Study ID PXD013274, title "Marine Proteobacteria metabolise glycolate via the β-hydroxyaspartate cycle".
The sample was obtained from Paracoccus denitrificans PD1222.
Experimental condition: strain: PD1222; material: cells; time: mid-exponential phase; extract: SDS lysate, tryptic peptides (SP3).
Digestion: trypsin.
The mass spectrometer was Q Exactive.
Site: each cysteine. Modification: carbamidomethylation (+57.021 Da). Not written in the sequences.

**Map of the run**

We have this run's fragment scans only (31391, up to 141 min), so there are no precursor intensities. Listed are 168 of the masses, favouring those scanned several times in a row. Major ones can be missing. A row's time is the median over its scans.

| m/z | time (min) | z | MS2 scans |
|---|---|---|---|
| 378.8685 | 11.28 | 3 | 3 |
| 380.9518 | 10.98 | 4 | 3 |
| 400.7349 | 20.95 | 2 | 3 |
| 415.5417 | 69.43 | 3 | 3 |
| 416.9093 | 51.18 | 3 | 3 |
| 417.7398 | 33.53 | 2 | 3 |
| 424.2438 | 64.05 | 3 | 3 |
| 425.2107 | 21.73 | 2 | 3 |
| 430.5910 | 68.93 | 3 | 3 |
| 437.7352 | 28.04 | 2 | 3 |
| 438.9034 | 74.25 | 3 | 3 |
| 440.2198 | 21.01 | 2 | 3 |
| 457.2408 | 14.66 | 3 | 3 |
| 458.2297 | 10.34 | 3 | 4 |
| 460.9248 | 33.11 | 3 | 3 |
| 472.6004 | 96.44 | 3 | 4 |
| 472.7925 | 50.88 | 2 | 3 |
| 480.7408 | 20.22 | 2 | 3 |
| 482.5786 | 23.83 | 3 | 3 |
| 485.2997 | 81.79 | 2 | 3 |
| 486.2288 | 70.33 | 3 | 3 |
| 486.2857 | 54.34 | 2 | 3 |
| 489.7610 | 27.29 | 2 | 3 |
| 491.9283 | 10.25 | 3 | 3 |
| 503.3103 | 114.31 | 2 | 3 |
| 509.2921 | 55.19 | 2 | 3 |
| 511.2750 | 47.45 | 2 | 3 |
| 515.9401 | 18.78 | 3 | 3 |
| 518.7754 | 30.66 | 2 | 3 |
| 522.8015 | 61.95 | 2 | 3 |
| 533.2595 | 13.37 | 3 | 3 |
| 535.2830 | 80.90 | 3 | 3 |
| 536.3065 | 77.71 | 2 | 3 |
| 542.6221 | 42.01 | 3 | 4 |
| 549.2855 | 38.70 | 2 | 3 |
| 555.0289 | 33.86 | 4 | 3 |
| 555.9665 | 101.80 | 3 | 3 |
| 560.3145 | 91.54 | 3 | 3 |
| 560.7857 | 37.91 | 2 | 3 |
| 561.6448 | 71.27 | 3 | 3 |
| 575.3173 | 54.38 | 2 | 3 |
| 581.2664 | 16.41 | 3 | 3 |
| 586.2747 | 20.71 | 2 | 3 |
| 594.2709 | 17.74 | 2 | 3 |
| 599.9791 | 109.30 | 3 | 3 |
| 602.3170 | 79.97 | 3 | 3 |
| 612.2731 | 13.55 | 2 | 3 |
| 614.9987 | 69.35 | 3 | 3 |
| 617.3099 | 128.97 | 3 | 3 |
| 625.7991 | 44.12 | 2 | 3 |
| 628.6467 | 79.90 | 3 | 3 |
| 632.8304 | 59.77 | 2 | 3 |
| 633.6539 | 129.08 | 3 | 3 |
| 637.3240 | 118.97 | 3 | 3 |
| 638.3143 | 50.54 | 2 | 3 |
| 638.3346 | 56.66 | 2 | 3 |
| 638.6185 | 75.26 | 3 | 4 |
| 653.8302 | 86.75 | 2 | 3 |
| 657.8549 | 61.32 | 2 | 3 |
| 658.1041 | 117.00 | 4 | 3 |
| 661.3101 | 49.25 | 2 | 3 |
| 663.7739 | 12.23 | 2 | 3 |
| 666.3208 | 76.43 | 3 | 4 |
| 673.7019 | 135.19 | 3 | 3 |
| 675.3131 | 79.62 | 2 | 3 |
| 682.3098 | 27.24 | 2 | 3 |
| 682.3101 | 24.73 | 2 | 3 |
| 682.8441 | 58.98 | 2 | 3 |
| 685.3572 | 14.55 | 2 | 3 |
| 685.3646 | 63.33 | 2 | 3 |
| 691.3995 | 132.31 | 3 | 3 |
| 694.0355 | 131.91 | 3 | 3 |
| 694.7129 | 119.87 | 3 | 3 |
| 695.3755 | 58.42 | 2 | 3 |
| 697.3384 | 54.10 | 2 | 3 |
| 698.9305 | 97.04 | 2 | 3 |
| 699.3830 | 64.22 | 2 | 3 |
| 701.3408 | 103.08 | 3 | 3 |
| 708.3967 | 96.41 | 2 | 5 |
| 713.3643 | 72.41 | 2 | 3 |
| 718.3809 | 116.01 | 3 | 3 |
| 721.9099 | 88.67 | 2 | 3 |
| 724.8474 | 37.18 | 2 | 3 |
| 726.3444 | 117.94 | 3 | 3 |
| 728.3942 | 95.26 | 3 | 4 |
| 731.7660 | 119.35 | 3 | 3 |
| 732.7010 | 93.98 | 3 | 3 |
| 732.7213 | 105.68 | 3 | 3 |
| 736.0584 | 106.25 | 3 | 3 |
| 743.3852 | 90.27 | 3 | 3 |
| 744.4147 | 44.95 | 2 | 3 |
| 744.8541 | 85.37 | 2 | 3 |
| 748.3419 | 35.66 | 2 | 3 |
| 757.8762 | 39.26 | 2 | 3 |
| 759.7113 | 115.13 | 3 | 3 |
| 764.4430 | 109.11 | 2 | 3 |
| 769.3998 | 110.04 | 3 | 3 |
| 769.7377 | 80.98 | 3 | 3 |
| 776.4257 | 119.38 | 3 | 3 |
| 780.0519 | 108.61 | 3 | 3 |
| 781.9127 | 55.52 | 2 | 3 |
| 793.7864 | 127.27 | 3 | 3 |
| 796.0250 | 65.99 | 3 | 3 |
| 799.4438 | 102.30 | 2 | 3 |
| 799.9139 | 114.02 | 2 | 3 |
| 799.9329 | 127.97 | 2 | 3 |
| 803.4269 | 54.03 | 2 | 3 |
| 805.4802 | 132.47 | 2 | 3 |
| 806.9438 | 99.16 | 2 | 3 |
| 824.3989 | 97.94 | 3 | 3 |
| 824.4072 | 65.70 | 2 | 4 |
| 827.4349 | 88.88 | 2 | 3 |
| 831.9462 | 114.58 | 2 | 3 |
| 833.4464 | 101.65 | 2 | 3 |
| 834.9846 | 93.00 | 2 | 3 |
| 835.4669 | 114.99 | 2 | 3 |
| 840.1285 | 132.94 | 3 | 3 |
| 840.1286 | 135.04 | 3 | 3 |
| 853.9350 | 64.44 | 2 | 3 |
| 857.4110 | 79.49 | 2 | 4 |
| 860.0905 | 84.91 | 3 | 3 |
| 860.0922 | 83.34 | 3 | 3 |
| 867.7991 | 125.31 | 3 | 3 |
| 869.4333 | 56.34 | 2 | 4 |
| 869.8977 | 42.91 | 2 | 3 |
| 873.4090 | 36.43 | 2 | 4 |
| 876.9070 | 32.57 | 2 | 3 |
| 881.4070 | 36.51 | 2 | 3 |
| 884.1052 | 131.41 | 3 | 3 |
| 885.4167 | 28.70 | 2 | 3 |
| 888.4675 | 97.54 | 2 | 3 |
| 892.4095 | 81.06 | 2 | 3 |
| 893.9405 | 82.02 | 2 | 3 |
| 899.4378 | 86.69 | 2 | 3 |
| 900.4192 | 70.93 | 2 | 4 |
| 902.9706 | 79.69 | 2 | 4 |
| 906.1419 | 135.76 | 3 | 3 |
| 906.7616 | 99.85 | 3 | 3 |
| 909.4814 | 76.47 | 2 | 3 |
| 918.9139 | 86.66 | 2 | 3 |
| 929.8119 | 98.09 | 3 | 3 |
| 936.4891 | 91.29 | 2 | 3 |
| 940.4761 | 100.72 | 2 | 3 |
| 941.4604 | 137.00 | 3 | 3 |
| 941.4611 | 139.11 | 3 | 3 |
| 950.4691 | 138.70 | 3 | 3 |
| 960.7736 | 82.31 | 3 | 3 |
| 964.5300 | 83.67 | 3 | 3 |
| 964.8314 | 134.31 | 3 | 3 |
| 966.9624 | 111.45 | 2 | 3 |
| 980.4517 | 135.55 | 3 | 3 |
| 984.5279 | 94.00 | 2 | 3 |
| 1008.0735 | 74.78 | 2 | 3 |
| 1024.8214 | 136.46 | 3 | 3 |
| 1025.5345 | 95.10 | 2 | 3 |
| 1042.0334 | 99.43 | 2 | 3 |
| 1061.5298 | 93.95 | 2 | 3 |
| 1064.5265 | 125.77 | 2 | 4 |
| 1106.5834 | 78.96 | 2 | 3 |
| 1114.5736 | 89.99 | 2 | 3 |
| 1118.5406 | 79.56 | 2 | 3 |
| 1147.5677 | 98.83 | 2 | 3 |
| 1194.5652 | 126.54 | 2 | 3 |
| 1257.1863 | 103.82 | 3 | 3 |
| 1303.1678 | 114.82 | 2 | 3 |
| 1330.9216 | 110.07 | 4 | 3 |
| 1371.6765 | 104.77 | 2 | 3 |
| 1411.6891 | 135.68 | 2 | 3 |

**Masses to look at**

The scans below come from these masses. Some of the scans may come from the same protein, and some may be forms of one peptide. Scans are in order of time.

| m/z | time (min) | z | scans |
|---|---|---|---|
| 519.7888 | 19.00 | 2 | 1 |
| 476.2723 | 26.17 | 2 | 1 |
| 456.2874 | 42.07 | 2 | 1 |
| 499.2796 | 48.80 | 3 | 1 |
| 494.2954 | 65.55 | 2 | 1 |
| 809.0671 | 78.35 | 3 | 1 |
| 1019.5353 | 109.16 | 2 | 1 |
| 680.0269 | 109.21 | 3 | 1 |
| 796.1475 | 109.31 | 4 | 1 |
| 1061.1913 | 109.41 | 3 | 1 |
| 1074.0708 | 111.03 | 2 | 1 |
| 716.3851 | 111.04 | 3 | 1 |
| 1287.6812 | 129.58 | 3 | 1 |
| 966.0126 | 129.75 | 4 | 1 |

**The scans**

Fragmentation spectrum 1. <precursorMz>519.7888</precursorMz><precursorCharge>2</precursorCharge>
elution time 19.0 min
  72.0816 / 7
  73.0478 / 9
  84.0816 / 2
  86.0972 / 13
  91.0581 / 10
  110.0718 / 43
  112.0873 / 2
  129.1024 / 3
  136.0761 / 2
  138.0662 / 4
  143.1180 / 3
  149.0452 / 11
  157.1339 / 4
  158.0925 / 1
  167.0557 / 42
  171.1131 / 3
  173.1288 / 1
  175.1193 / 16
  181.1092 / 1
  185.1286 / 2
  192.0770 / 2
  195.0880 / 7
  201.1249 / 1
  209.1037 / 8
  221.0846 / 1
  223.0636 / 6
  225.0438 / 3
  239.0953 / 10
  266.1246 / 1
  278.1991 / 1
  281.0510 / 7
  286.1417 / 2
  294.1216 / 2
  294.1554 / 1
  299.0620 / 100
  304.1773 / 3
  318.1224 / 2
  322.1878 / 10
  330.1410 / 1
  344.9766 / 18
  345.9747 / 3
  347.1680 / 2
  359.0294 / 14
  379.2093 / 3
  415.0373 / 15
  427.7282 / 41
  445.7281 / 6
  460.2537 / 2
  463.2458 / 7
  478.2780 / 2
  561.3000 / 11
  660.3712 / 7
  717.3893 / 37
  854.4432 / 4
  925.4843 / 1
Peaks accounted for: 175.1193 -> y1; 347.1680 -> y3; 460.2537 -> y4; 561.3000 -> y5; 660.3712 -> y6; 717.3893 -> y7; 854.4432 -> y8; 427.7282 -> y8++; 925.4843 -> y9; 463.2458 -> y9++; 185.1286 -> b2; 322.1878 -> b3; 379.2093 -> b4; 478.2780 -> b5; 158.0925 -> y1-NH3; 330.1410 -> y3-NH3; 304.1773 -> b3-H2O; 157.1339 -> a2; 143.1180 -> internal IG-CO; 171.1131 -> internal IG; 173.1288 -> internal VT-CO; 181.1092 -> internal AH-CO; 195.0880 -> internal HG; 201.1249 -> internal VT; 209.1037 -> internal AH; 266.1246 -> internal AHG; 286.1417 -> internal IGD; 294.1554 -> internal HGV; 72.0816 -> V immonium; 86.0972 -> L/I immonium; 110.0718 -> H immonium; 112.0873 -> R-NH3 immonium
Candidate peptides:
  IAHGVTIGDR (99%)
Source protein: UDP-3-O-acylglucosamine N-acyltransferase (lpxD, A1B1F2)

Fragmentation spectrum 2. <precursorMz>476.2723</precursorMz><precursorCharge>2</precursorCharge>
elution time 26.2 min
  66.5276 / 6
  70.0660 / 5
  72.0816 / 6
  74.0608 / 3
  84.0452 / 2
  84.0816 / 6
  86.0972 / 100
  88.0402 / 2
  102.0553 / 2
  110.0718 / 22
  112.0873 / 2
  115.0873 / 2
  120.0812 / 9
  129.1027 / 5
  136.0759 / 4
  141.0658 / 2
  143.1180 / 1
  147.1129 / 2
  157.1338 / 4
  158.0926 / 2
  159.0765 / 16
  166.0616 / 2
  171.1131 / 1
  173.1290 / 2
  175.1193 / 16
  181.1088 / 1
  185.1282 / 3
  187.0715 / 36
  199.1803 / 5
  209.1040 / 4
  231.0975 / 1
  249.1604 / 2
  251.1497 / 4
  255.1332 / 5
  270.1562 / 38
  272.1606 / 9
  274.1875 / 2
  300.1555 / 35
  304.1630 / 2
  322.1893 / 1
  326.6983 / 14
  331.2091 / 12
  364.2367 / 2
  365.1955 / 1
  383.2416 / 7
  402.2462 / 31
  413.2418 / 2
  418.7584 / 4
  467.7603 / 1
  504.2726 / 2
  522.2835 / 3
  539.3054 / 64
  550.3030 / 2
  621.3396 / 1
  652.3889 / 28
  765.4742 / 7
Peaks accounted for: 175.1193 -> y1; 274.1875 -> y2; 331.2091 -> y3; 402.2462 -> y4; 539.3054 -> y5; 270.1562 -> y5++; 652.3889 -> y6; 326.6983 -> y6++; 765.4742 -> y7; 383.2416 -> y7++; 418.7584 -> y8++; 187.0715 -> b2; 300.1555 -> b3; 413.2418 -> b4; 550.3030 -> b5; 621.3396 -> b6; 158.0926 -> y1-NH3; 522.2835 -> y5-NH3; 88.0402 -> a1; 159.0765 -> a2; 272.1606 -> a3; 467.7603 -> prec-NH3++; 157.1338 -> internal AL-CO; 181.1088 -> internal HA-CO; 185.1282 -> internal AL; 209.1040 -> internal HA; 251.1497 -> internal IH; 322.1893 -> internal IHA; 364.2367 -> internal LIH; 365.1955 -> internal HAGV; 72.0816 -> V immonium; 86.0972 -> L/I immonium; 110.0718 -> H immonium; 112.0873 -> R-NH3 immonium
Candidate peptides:
  DALIHAGVR (99%)
Source protein: UDP-3-O-acylglucosamine N-acyltransferase (lpxD, A1B1F2)

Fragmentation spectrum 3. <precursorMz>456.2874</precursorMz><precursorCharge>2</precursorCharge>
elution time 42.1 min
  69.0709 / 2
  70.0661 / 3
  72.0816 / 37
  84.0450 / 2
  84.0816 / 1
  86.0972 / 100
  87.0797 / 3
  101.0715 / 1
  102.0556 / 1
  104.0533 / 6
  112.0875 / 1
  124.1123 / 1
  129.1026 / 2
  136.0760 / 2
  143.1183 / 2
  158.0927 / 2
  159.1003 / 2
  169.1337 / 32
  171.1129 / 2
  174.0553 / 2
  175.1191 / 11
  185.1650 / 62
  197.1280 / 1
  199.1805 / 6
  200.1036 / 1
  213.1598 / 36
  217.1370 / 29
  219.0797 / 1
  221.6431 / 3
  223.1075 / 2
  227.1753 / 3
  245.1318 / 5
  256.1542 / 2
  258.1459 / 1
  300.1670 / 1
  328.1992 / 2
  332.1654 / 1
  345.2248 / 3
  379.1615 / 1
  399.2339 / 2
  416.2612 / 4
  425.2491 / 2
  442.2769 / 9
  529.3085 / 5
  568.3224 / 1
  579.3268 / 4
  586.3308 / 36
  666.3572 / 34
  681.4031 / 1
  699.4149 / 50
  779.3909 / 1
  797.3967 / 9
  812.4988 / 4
Peaks accounted for: 175.1191 -> y1; 345.2248 -> y3; 442.2769 -> y4; 221.6431 -> y4++; 529.3085 -> y5; 586.3308 -> y6; 699.4149 -> y7; 812.4988 -> y8; 213.1598 -> b2; 158.0927 -> y1-NH3; 328.1992 -> y3-NH3; 425.2491 -> y4-NH3; 256.1542 -> y5-H2O++; 568.3224 -> y6-H2O; 681.4031 -> y7-H2O; 185.1650 -> a2; 143.1183 -> internal LG-CO; 171.1129 -> internal LG; 199.1805 -> internal LL-CO; 227.1753 -> internal LL; 258.1459 -> internal LGS; 70.0661 -> P immonium; 72.0816 -> V immonium; 86.0972 -> L/I immonium; 112.0875 -> R-NH3 immonium
Candidate peptides:
  VLLGSPAVR (99%)
Source protein: UDP-3-O-acylglucosamine N-acyltransferase (lpxD, A1B1F2)
Likely co-fragmented peptide: IMSYAGLR/2 at m/z 455.74, with 245.1318 -> b2; 332.1654 -> b3; 416.2612 -> y4; 579.3268 -> y5; 666.3572 -> y6; 797.3967 -> y7

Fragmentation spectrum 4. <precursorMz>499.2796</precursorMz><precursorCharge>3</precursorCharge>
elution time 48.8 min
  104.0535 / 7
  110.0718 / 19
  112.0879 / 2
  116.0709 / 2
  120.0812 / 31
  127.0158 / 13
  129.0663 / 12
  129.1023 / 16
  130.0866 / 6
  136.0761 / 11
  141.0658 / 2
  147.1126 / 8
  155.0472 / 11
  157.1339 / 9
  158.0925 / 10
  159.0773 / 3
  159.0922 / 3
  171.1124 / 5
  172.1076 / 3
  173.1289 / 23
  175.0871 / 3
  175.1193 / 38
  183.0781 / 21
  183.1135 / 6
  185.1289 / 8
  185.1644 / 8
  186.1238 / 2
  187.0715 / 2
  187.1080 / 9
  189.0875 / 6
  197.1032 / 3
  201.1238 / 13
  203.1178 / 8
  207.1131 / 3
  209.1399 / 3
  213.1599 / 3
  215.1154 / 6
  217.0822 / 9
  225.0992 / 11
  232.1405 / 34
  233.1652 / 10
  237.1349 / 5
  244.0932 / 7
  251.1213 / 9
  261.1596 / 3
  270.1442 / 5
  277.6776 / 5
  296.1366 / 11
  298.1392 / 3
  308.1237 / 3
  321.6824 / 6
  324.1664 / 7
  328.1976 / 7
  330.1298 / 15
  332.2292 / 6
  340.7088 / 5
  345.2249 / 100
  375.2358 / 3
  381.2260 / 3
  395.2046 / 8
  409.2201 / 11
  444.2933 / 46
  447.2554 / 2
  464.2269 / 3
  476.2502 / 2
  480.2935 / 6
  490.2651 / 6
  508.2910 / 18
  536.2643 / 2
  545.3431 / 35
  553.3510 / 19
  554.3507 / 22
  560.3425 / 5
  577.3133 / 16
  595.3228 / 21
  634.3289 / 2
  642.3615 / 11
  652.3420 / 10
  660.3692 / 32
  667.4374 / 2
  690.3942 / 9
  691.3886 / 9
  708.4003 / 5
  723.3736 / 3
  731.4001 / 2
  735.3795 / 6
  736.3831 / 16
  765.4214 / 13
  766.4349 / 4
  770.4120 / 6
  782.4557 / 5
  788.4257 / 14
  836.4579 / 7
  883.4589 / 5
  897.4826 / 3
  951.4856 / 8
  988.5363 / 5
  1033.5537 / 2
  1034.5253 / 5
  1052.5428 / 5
Peaks accounted for: 175.1193 -> y1; 232.1405 -> y2; 345.2249 -> y3; 444.2933 -> y4; 545.3431 -> y5; 660.3692 -> y6; 731.4001 -> y7; 788.4257 -> y8; 988.5363 -> y10; 185.1289 -> b2; 409.2201 -> b4; 508.2910 -> b5; 595.3228 -> b6; 708.4003 -> b7; 765.4214 -> b8; 836.4579 -> b9; 951.4856 -> b10; 476.2502 -> b10++; 1052.5428 -> b11; 158.0925 -> y1-NH3; 215.1154 -> y2-NH3; 328.1976 -> y3-NH3; 642.3615 -> y6-H2O; 321.6824 -> y6-H2O++; 770.4120 -> y8-H2O; 577.3133 -> b6-H2O; 690.3942 -> b7-H2O; 1034.5253 -> b11-H2O; 652.3420 -> b14-H2O++; 157.1339 -> a2; 381.2260 -> a4; 480.2935 -> a5; 129.0663 -> internal GA; 141.0658 -> internal AS-H2O; 159.0773 -> internal AS; 171.1124 -> internal IG; 173.1289 -> internal SI-CO; 183.1135 -> internal SI-H2O; 185.1644 -> internal VI-CO; 187.0715 -> internal AD; 187.1080 -> internal VS; 189.0875 -> internal DT-CO; 197.1032 -> internal SH-CO; 201.1238 -> internal SI; 209.1399 -> internal HV-CO; 213.1599 -> internal VI; 217.0822 -> internal DT; 225.0992 -> internal SH; 237.1349 -> internal HV; 244.0932 -> internal GAD; 296.1366 -> internal ASH; 324.1664 -> internal SHV; 395.2046 -> internal ASHV; 110.0718 -> H immonium; 112.0879 -> R-NH3 immonium
Candidate peptides:
  IASHVSIGADTVIGR (99%)
Source protein: UDP-3-O-acylglucosamine N-acyltransferase (lpxD, A1B1F2)

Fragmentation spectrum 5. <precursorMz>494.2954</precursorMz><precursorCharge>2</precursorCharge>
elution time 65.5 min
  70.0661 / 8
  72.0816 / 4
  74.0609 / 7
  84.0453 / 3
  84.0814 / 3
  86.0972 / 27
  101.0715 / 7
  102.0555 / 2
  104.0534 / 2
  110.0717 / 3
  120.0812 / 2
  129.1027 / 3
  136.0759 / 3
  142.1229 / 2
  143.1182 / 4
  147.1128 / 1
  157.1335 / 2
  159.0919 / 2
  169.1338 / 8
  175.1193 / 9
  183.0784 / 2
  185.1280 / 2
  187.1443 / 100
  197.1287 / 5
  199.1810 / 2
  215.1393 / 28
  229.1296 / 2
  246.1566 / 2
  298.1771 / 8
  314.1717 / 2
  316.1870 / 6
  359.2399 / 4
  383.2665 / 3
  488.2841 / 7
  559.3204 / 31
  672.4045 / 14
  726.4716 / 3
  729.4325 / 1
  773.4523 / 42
Peaks accounted for: 175.1193 -> y1; 246.1566 -> y2; 359.2399 -> y3; 488.2841 -> y4; 559.3204 -> y5; 672.4045 -> y6; 773.4523 -> y7; 215.1393 -> b2; 316.1870 -> b3; 229.1296 -> y2-NH3; 197.1287 -> b2-H2O; 298.1771 -> b3-H2O; 74.0609 -> a1; 187.1443 -> a2; 157.1335 -> internal IA-CO; 185.1280 -> internal IA; 314.1717 -> internal IAE; 84.0453 -> E-H2O immonium; 86.0972 -> L/I immonium; 102.0555 -> E immonium
Candidate peptides:
  TLTIAELAR (99%)
Source protein: UDP-3-O-acylglucosamine N-acyltransferase (lpxD, A1B1F2)

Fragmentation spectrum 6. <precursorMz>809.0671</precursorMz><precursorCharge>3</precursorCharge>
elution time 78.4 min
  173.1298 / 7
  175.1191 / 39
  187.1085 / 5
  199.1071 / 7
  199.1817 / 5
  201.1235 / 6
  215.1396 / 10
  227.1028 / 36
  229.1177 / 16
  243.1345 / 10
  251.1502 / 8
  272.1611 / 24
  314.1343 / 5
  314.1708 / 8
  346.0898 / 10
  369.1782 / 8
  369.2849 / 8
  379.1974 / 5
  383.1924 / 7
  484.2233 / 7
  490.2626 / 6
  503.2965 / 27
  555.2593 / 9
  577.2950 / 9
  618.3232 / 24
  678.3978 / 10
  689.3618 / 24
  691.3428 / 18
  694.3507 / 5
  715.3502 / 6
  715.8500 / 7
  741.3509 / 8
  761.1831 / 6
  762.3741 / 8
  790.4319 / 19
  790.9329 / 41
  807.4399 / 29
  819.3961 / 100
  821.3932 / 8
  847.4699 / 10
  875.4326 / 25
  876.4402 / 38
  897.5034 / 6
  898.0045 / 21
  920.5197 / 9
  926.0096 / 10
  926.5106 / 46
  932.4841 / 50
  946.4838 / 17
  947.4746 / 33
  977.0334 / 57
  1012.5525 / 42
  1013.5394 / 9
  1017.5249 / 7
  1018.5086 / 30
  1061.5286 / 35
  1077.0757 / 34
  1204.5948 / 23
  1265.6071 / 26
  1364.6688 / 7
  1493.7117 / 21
Peaks accounted for: 175.1191 -> y1; 490.2626 -> y4; 577.2950 -> y5; 691.3428 -> y6; 762.3741 -> y7; 819.3961 -> y8; 932.4841 -> y9; 1061.5286 -> y10; 251.1502 -> b2; 678.3978 -> b7; 807.4399 -> b8; 920.5197 -> b9; 1265.6071 -> b12; 1364.6688 -> b13; 1493.7117 -> b14; 346.0898 -> internal DDD
Candidate peptides:
  IHSLGGLEIDDDVEIGANSTVDR (99%)
Source protein: UDP-3-O-acylglucosamine N-acyltransferase (lpxD, A1B1F2)

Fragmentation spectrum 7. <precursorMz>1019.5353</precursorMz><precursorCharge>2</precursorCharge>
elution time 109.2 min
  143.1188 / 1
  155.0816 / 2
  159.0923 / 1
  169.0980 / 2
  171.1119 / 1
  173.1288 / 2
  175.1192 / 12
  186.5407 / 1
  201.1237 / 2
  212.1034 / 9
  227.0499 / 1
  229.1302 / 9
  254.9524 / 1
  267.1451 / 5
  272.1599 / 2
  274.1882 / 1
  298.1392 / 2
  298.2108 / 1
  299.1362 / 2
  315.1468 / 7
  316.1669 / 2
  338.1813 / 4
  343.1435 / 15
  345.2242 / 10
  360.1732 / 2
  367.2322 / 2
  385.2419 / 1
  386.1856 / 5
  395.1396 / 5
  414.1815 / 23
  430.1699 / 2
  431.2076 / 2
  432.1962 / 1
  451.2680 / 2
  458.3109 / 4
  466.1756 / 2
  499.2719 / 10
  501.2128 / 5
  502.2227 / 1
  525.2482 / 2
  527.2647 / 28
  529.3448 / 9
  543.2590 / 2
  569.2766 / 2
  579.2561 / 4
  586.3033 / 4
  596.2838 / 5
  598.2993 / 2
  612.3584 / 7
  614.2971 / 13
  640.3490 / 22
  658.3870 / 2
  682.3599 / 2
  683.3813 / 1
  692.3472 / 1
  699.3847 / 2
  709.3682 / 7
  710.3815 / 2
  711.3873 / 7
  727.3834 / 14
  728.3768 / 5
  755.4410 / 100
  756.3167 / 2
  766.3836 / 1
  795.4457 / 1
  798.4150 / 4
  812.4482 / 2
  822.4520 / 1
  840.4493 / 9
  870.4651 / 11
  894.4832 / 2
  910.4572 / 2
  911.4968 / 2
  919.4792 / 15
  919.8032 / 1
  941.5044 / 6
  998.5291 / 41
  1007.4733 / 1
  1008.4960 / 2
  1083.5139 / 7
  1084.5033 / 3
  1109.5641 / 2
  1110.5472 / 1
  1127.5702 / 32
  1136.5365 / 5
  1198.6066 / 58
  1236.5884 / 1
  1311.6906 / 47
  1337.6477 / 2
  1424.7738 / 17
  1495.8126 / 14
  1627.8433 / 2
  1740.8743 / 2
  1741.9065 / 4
Peaks accounted for: 175.1192 -> y1; 345.2242 -> y3; 458.3109 -> y4; 529.3448 -> y5; 658.3870 -> y6; 755.4410 -> y7; 870.4651 -> y8; 941.5044 -> y9; 998.5291 -> y10; 1127.5702 -> y11; 1198.6066 -> y12; 1311.6906 -> y13; 1424.7738 -> y14; 1495.8126 -> y15; 919.4792 -> y19++; 201.1237 -> b2; 543.2590 -> b6; 614.2971 -> b7; 727.3834 -> b8; 911.4968 -> b10; 1109.5641 -> y11-H2O; 1110.5472 -> y11-NH3; 525.2482 -> b6-H2O; 596.2838 -> b7-H2O; 709.3682 -> b8-H2O; 822.4520 -> b9-H2O; 173.1288 -> a2; 586.3033 -> a7; 699.3847 -> a8; 143.1188 -> internal LG-CO; 155.0816 -> internal PG; 171.1119 -> internal LG; 212.1034 -> internal PGG; 298.1392 -> internal PEA; 298.2108 -> internal ALL; 299.1362 -> internal SPGG; 316.1669 -> internal MAL; 343.1435 -> internal PGGM; 414.1815 -> internal PGGMA; 527.2647 -> internal PGGMAL
Candidate peptides:
  LSPGGMALLAEGADPEALGLR (99%)
Source protein: UDP-3-O-acylglucosamine N-acyltransferase (lpxD, A1B1F2)

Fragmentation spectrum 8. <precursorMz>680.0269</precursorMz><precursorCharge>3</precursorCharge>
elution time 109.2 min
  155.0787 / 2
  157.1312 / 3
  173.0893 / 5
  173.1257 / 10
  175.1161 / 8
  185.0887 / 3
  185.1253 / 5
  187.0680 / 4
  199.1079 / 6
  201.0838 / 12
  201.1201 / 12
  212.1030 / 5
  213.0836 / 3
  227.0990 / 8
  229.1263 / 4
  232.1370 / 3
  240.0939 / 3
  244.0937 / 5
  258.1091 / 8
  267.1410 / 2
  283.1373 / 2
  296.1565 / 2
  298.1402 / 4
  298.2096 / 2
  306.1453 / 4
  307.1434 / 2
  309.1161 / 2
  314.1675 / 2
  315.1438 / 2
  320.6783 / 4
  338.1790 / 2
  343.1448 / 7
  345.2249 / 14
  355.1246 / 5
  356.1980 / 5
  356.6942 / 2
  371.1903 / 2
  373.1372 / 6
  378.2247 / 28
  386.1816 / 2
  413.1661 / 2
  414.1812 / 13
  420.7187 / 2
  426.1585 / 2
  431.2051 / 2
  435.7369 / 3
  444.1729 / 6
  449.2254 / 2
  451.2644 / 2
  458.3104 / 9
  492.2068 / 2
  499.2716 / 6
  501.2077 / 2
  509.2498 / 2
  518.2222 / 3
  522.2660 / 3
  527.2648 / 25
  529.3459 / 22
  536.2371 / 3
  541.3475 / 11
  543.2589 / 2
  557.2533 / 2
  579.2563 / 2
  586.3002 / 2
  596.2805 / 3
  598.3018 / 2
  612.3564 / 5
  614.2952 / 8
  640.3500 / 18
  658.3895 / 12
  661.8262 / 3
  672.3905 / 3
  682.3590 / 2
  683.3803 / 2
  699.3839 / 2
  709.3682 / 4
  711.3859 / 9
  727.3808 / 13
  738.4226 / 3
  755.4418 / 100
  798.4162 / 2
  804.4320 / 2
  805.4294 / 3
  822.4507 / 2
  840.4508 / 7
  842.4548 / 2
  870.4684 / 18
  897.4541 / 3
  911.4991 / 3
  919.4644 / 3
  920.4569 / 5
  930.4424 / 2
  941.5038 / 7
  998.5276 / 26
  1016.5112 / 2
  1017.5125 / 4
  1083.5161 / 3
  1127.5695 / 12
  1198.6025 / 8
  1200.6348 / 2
Same neutral mass as scan 7, at another charge and at about the same time. The peaks in common include scan 7's y5, y6, y7, y8, y9, y10, y11 and y12.
Peaks accounted for: 175.1161 -> y1; 345.2249 -> y3; 458.3104 -> y4; 529.3459 -> y5; 658.3895 -> y6; 755.4418 -> y7; 378.2247 -> y7++; 870.4684 -> y8; 435.7369 -> y8++; 941.5038 -> y9; 998.5276 -> y10; 1127.5695 -> y11; 1198.6025 -> y12; 201.1201 -> b2; 543.2589 -> b6; 614.2952 -> b7; 727.3808 -> b8; 911.4991 -> b10; 738.4226 -> y7-NH3; 596.2805 -> b7-H2O; 709.3682 -> b8-H2O; 822.4507 -> b9-H2O; 173.1257 -> a2; 586.3002 -> a7; 699.3839 -> a8; 212.1030 -> internal PGG; 244.0937 -> internal GAD; 258.1091 -> internal AEG; 298.1402 -> internal PEA; 343.1448 -> internal PGGM; 371.1903 -> internal LAEG; 373.1372 -> internal EGAD; 413.1661 -> internal ADPE; 414.1812 -> internal PGGMA; 527.2648 -> internal PGGMAL
Candidate peptides:
  LSPGGMALLAEGADPEALGLR (99%)
Source protein: UDP-3-O-acylglucosamine N-acyltransferase (lpxD, A1B1F2)

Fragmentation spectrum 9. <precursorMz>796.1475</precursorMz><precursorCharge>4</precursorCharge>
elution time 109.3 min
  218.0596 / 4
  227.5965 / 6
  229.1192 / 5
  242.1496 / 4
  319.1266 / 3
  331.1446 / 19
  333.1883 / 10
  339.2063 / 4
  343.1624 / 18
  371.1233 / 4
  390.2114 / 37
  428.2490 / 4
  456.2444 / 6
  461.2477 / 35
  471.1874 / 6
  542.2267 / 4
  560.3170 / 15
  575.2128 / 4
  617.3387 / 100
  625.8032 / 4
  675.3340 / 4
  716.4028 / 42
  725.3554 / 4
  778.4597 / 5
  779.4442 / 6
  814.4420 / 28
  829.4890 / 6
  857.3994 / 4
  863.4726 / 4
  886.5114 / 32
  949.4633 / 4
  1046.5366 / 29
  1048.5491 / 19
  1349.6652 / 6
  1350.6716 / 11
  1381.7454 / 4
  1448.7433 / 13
Peaks accounted for: 333.1883 -> y3; 390.2114 -> y4; 461.2477 -> y5; 560.3170 -> y6; 617.3387 -> y7; 716.4028 -> y8; 829.4890 -> y9; 886.5114 -> y10; 1046.5366 -> y11; 229.1192 -> b2; 343.1624 -> b3; 456.2444 -> b4; 625.8032 -> b11++; 1349.6652 -> b12; 675.3340 -> b12++; 1448.7433 -> b13; 428.2490 -> a4; 218.0596 -> internal CG; 331.1446 -> internal LCG
Candidate peptides:
  IDNLVQVGHNCVVGEDCLLCGLVGVAGSAR (99%)
Source protein: UDP-3-O-acylglucosamine N-acyltransferase (lpxD, A1B1F2)

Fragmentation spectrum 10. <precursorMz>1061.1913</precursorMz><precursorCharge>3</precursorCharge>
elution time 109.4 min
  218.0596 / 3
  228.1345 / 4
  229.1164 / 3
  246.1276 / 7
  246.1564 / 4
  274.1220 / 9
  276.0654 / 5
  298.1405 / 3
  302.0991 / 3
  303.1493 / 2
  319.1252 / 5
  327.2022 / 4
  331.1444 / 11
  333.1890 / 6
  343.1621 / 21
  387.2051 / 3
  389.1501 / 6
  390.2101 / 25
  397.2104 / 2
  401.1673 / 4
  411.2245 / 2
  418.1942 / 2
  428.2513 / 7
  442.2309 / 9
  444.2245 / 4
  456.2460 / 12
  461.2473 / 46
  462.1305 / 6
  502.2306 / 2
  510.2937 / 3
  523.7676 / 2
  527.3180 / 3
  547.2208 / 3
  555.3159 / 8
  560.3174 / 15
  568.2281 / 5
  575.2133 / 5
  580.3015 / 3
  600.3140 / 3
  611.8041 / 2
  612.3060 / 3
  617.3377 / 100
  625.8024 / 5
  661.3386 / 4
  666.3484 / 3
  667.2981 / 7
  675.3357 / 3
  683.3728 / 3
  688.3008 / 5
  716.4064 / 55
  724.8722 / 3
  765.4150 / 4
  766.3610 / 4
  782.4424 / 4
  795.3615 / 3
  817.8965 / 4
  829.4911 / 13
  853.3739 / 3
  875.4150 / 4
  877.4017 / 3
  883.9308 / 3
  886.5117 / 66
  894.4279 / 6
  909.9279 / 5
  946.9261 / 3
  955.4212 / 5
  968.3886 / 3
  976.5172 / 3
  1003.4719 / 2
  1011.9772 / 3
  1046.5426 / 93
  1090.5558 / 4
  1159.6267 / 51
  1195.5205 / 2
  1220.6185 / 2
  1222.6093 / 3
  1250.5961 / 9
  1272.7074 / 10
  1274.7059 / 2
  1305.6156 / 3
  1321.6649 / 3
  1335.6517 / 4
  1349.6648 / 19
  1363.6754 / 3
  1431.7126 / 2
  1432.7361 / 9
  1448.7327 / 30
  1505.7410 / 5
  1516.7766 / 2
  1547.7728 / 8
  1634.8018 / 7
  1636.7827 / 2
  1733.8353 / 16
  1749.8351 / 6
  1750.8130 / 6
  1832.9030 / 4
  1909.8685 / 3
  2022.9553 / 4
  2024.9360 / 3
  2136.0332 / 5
Same neutral mass as scan 9, in a different charge state and at about the same time. Recurring here: scan 9's y4, y5, y6, y7, y8, y9, y10 and y11.
Peaks accounted for: 246.1564 -> y2; 333.1890 -> y3; 390.2101 -> y4; 461.2473 -> y5; 560.3174 -> y6; 617.3377 -> y7; 716.4064 -> y8; 829.4911 -> y9; 886.5117 -> y10; 1046.5426 -> y11; 1159.6267 -> y12; 1272.7074 -> y13; 1432.7361 -> y14; 1547.7728 -> y15; 1733.8353 -> y17; 1832.9030 -> y18; 1363.6754 -> y26++; 229.1164 -> b2; 343.1621 -> b3; 456.2460 -> b4; 555.3159 -> b5; 683.3728 -> b6; 782.4424 -> b7; 976.5172 -> b9; 1090.5558 -> b10; 1250.5961 -> b11; 625.8024 -> b11++; 1349.6648 -> b12; 675.3357 -> b12++; 1448.7327 -> b13; 724.8722 -> b13++; 1634.8018 -> b15; 817.8965 -> b15++; 1749.8351 -> b16; 875.4150 -> b16++; 1909.8685 -> b17; 2022.9553 -> b18; 1011.9772 -> b18++; 2136.0332 -> b19; 444.2245 -> y5-NH3; 600.3140 -> y7-NH3; 1305.6156 -> y25-NH3++; 666.3484 -> b6-NH3; 765.4150 -> b7-NH3; 1431.7126 -> b13-NH3; 946.9261 -> b17-NH3++; 428.2513 -> a4; 527.3180 -> a5; 1222.6093 -> a11; 1321.6649 -> a12; 218.0596 -> internal CG; 228.1345 -> internal NL; 246.1276 -> internal CL-CO; 274.1220 -> internal CL; 276.0654 -> internal DC; 302.0991 -> internal GED; 327.2022 -> internal NLV; 331.1444 -> internal LCG; 387.2051 -> internal CLL; 389.1501 -> internal DCL; 401.1673 -> internal VGED; 442.2309 -> internal DNLV; 462.1305 -> internal GEDC; 502.2306 -> internal DCLL
Candidate peptides:
  IDNLVQVGHNCVVGEDCLLCGLVGVAGSAR (99%)
Source protein: UDP-3-O-acylglucosamine N-acyltransferase (lpxD, A1B1F2)

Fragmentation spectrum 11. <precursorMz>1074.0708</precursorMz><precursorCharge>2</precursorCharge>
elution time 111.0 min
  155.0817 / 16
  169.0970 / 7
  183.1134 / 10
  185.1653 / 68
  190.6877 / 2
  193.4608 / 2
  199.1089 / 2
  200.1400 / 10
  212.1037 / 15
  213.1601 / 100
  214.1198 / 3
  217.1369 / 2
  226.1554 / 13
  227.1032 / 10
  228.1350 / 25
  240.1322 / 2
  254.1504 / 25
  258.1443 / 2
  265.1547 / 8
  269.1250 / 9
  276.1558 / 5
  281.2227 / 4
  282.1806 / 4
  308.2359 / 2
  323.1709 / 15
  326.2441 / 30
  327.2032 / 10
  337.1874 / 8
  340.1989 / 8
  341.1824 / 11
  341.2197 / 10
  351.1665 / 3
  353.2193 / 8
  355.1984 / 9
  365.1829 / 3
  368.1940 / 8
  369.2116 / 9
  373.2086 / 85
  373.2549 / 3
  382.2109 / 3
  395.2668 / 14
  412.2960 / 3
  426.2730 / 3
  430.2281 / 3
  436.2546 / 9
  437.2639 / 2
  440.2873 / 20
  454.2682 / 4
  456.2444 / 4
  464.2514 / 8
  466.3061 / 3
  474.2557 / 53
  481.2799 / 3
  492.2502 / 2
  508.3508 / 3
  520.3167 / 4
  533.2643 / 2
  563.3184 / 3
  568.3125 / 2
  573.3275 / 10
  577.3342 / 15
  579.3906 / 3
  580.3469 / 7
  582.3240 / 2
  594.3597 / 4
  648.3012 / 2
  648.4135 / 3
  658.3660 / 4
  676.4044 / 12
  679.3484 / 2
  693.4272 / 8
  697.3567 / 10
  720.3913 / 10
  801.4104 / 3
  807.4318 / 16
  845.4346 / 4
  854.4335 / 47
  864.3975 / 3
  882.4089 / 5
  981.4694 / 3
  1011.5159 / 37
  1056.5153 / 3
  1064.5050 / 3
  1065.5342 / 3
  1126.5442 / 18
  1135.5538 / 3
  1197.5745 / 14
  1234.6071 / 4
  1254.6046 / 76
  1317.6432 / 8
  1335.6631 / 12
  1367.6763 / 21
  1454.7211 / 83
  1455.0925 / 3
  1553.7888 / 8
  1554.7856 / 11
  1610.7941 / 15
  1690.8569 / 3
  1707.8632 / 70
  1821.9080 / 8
Peaks accounted for: 276.1558 -> y2; 373.2086 -> y3; 474.2557 -> y4; 573.3275 -> y5; 720.3913 -> y6; 807.4318 -> y7; 1011.5159 -> y9; 1126.5442 -> y10; 1197.5745 -> y11; 1254.6046 -> y12; 1367.6763 -> y13; 1454.7211 -> y14; 1553.7888 -> y15; 1610.7941 -> y16; 1707.8632 -> y17; 854.4335 -> y17++; 1821.9080 -> y18; 213.1601 -> b2; 326.2441 -> b3; 440.2873 -> b4; 594.3597 -> b6; 693.4272 -> b7; 258.1443 -> y2-H2O; 355.1984 -> y3-H2O; 456.2444 -> y4-H2O; 845.4346 -> y17-H2O++; 308.2359 -> b3-H2O; 520.3167 -> b5-NH3; 577.3342 -> b6-NH3; 676.4044 -> b7-NH3; 185.1653 -> a2; 155.0817 -> internal PG; 199.1089 -> internal TP; 200.1400 -> internal LN-CO; 212.1037 -> internal NP; 227.1032 -> internal PE; 228.1350 -> internal LN; 254.1504 -> internal PGV; 269.1250 -> internal NPG; 341.1824 -> internal PGVS; 341.2197 -> internal ILN; 368.1940 -> internal NPGV; 382.2109 -> internal LNPG; 454.2682 -> internal PGVSL; 1554.7856 -> y15 iso1
Candidate peptides:
  VILNPGVSLGADGFSFVTPEK (99%)
Source protein: UDP-3-O-acylglucosamine N-acyltransferase (lpxD, A1B1F2)

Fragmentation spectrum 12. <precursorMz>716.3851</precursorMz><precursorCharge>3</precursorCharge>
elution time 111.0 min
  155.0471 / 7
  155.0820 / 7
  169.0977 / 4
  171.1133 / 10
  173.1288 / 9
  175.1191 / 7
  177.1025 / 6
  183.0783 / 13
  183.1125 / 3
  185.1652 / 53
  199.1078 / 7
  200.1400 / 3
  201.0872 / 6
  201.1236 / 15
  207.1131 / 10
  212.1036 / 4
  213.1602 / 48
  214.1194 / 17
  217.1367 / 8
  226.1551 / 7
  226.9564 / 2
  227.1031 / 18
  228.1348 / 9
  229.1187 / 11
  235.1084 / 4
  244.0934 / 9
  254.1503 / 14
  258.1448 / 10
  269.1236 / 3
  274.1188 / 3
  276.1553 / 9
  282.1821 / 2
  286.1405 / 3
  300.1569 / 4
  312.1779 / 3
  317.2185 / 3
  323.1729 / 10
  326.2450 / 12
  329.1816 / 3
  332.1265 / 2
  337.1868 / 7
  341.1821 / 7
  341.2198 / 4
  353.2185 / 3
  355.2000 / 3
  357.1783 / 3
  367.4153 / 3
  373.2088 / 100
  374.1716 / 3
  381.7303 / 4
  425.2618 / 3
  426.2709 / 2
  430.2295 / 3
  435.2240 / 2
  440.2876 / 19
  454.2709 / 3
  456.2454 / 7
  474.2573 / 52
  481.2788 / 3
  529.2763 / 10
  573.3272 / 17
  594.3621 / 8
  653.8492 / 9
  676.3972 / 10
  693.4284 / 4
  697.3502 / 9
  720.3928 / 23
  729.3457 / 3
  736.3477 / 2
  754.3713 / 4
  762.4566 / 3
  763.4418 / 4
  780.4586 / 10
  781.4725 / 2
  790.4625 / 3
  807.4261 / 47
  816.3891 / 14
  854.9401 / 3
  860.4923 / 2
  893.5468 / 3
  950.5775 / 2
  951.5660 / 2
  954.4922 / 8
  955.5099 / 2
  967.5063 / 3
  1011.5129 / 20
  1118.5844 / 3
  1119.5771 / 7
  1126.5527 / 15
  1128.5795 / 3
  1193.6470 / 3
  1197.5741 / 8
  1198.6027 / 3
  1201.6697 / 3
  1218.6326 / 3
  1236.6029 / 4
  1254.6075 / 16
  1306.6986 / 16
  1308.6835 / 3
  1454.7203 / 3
Same neutral mass as scan 11, in a different charge state and at about the same time. Shared peaks include that scan's y5, y6, y7, y9, y10, y11, y12 and y14.
Peaks accounted for: 276.1553 -> y2; 373.2088 -> y3; 474.2573 -> y4; 573.3272 -> y5; 720.3928 -> y6; 807.4261 -> y7; 954.4922 -> y8; 1011.5129 -> y9; 1126.5527 -> y10; 1197.5741 -> y11; 1254.6075 -> y12; 1454.7203 -> y14; 213.1602 -> b2; 326.2450 -> b3; 440.2876 -> b4; 594.3621 -> b6; 693.4284 -> b7; 780.4586 -> b8; 893.5468 -> b9; 950.5775 -> b10; 1193.6470 -> b13; 258.1448 -> y2-H2O; 355.2000 -> y3-H2O; 456.2454 -> y4-H2O; 229.1187 -> y4-NH3++; 1236.6029 -> y12-H2O; 676.3972 -> b7-NH3; 762.4566 -> b8-H2O; 763.4418 -> b8-NH3; 185.1652 -> a2; 155.0820 -> internal PG; 171.1133 -> internal LG; 173.1288 -> internal SL-CO; 183.1125 -> internal SL-H2O; 199.1078 -> internal TP; 200.1400 -> internal LN-CO; 201.1236 -> internal SL; 207.1131 -> internal FS-CO; 212.1036 -> internal NP; 227.1031 -> internal PE; 228.1348 -> internal LN; 235.1084 -> internal FS; 244.0934 -> internal GAD; 254.1503 -> internal PGV; 269.1236 -> internal NPG; 329.1816 -> internal SLGA; 341.1821 -> internal PGVS; 341.2198 -> internal ILN; 357.1783 -> internal LGAD; 435.2240 -> internal SFVT
Candidate peptides:
  VILNPGVSLGADGFSFVTPEK (99%)
Source protein: UDP-3-O-acylglucosamine N-acyltransferase (lpxD, A1B1F2)
Likely co-fragmented peptide: AAAVEEALEMVGLK/2 at m/z 715.88, with 214.1194 -> b3; 317.2185 -> y3; 860.4923 -> y8; 1118.5844 -> y10

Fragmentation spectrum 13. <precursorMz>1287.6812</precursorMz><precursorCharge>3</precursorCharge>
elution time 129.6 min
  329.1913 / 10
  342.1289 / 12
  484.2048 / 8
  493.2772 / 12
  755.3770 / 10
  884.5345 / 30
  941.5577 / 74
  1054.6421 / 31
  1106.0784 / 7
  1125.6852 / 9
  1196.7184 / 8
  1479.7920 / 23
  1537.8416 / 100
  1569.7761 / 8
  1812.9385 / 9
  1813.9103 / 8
Peaks accounted for: 329.1913 -> y3; 884.5345 -> y8; 941.5577 -> y9; 1054.6421 -> y10; 1125.6852 -> y11; 1196.7184 -> y12; 1537.8416 -> y15; 755.3770 -> b8; 1812.9385 -> b19; 1106.0784 -> b23++; 342.1289 -> internal PED; 484.2048 -> internal PEDAA; 493.2772 -> internal PGPGIA
Candidate peptides:
  AFDPGPGIAPGIHPSAVIDPTAELPEDAAIGPFVVIGPR (90%)
Source protein: UDP-3-O-acylglucosamine N-acyltransferase (lpxD, A1B1F2)

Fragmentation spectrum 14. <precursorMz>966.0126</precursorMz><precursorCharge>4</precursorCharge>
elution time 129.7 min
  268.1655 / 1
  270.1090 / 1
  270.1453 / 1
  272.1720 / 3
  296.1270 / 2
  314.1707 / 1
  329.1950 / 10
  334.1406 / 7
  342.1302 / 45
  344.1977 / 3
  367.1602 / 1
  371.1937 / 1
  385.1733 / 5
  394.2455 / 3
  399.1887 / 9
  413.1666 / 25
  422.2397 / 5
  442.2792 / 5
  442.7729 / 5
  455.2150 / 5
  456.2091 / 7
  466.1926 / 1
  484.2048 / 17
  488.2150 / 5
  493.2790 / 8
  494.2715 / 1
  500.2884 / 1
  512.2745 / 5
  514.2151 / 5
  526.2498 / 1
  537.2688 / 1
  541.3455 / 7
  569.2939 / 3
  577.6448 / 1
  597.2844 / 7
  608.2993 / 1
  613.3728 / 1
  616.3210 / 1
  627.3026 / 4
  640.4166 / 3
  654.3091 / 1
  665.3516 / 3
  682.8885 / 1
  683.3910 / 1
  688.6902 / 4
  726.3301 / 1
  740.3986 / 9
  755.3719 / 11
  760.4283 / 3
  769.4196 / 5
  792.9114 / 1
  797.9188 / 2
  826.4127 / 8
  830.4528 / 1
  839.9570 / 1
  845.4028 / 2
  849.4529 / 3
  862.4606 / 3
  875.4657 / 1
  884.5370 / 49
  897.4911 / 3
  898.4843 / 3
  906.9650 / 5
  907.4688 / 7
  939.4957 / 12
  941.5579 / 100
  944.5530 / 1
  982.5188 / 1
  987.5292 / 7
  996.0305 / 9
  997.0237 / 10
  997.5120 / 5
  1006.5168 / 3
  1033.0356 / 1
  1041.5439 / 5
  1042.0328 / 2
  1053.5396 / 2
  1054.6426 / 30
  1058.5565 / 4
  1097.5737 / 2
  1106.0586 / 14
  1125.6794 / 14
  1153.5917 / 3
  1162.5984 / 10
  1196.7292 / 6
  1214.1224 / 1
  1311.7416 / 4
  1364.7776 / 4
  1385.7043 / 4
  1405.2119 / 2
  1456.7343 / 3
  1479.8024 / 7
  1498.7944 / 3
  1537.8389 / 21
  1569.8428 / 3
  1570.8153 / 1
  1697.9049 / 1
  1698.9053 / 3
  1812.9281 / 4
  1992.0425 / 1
Same neutral mass as scan 13, at another charge and at about the same time. Recurring here: scan 13's b23++, y3, y8, y9, y10, y11, y12 and y15.
Peaks accounted for: 272.1720 -> y2; 329.1950 -> y3; 442.2792 -> y4; 541.3455 -> y5; 640.4166 -> y6; 394.2455 -> y7++; 884.5370 -> y8; 442.7729 -> y8++; 941.5579 -> y9; 1054.6426 -> y10; 1125.6794 -> y11; 1196.7292 -> y12; 1311.7416 -> y13; 1537.8389 -> y15; 769.4196 -> y15++; 334.1406 -> b3; 488.2150 -> b5; 755.3719 -> b8; 826.4127 -> b9; 792.9114 -> b17++; 1697.9049 -> b18; 849.4529 -> b18++; 1812.9281 -> b19; 906.9650 -> b19++; 1041.5439 -> b22++; 1106.0586 -> b23++; 1162.5984 -> b24++; 997.0237 -> b21-H2O++; 1153.5917 -> b24-H2O++; 268.1655 -> internal PGI; 270.1090 -> internal DPG; 270.1453 -> internal PTA; 314.1707 -> internal AEL; 342.1302 -> internal PED; 344.1977 -> internal PFV; 367.1602 -> internal DPGP; 371.1937 -> internal DAAI; 385.1733 -> internal DPTA; 399.1887 -> internal PTAE; 413.1666 -> internal PEDA; 422.2397 -> internal PGPGI; 455.2150 -> internal LPED; 484.2048 -> internal PEDAA; 493.2790 -> internal PGPGIA; 512.2745 -> internal PTAEL; 597.2844 -> internal PEDAAI; 613.3728 -> internal PFVVIG; 907.4688 -> b19++ iso1
Candidate peptides:
  AFDPGPGIAPGIHPSAVIDPTAELPEDAAIGPFVVIGPR (99%)
Source protein: UDP-3-O-acylglucosamine N-acyltransferase (lpxD, A1B1F2)

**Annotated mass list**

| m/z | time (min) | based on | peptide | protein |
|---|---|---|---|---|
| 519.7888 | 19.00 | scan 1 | IAHGVTIGDR | lpxD |
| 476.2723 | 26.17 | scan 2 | DALIHAGVR | lpxD |
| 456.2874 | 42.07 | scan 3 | VLLGSPAVR | lpxD |
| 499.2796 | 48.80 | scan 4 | IASHVSIGADTVIGR | lpxD |
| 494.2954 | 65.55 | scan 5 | TLTIAELAR | lpxD |
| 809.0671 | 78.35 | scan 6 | IHSLGGLEIDDDVEIGANSTVDR | lpxD |
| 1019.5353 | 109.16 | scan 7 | LSPGGMALLAEGADPEALGLR | lpxD |
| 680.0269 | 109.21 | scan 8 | LSPGGMALLAEGADPEALGLR | lpxD |
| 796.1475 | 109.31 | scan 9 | IDNLVQVGHNCVVGEDCLLCGLVGVAGSAR | lpxD |
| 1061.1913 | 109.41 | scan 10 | IDNLVQVGHNCVVGEDCLLCGLVGVAGSAR | lpxD |
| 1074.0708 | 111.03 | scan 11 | VILNPGVSLGADGFSFVTPEK | lpxD |
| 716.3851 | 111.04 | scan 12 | VILNPGVSLGADGFSFVTPEK | lpxD |
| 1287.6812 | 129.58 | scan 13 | AFDPGPGIAPGIHPSAVIDPTAELPEDAAIGPFVVIGPR | lpxD |
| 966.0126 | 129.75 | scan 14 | AFDPGPGIAPGIHPSAVIDPTAELPEDAAIGPFVVIGPR | lpxD |

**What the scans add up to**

- Scans 1, 2, 3, 4, 5, 6, 7, 8, 9, 10, 11, 12, 13 and 14: 10 peptides of UDP-3-O-acylglucosamine N-acyltransferase (lpxD, A1B1F2). These scans cover residues 2-10, 50-70, 88-126, 135-189, 213-235, 249-278 and 318-326 of its 364 residues.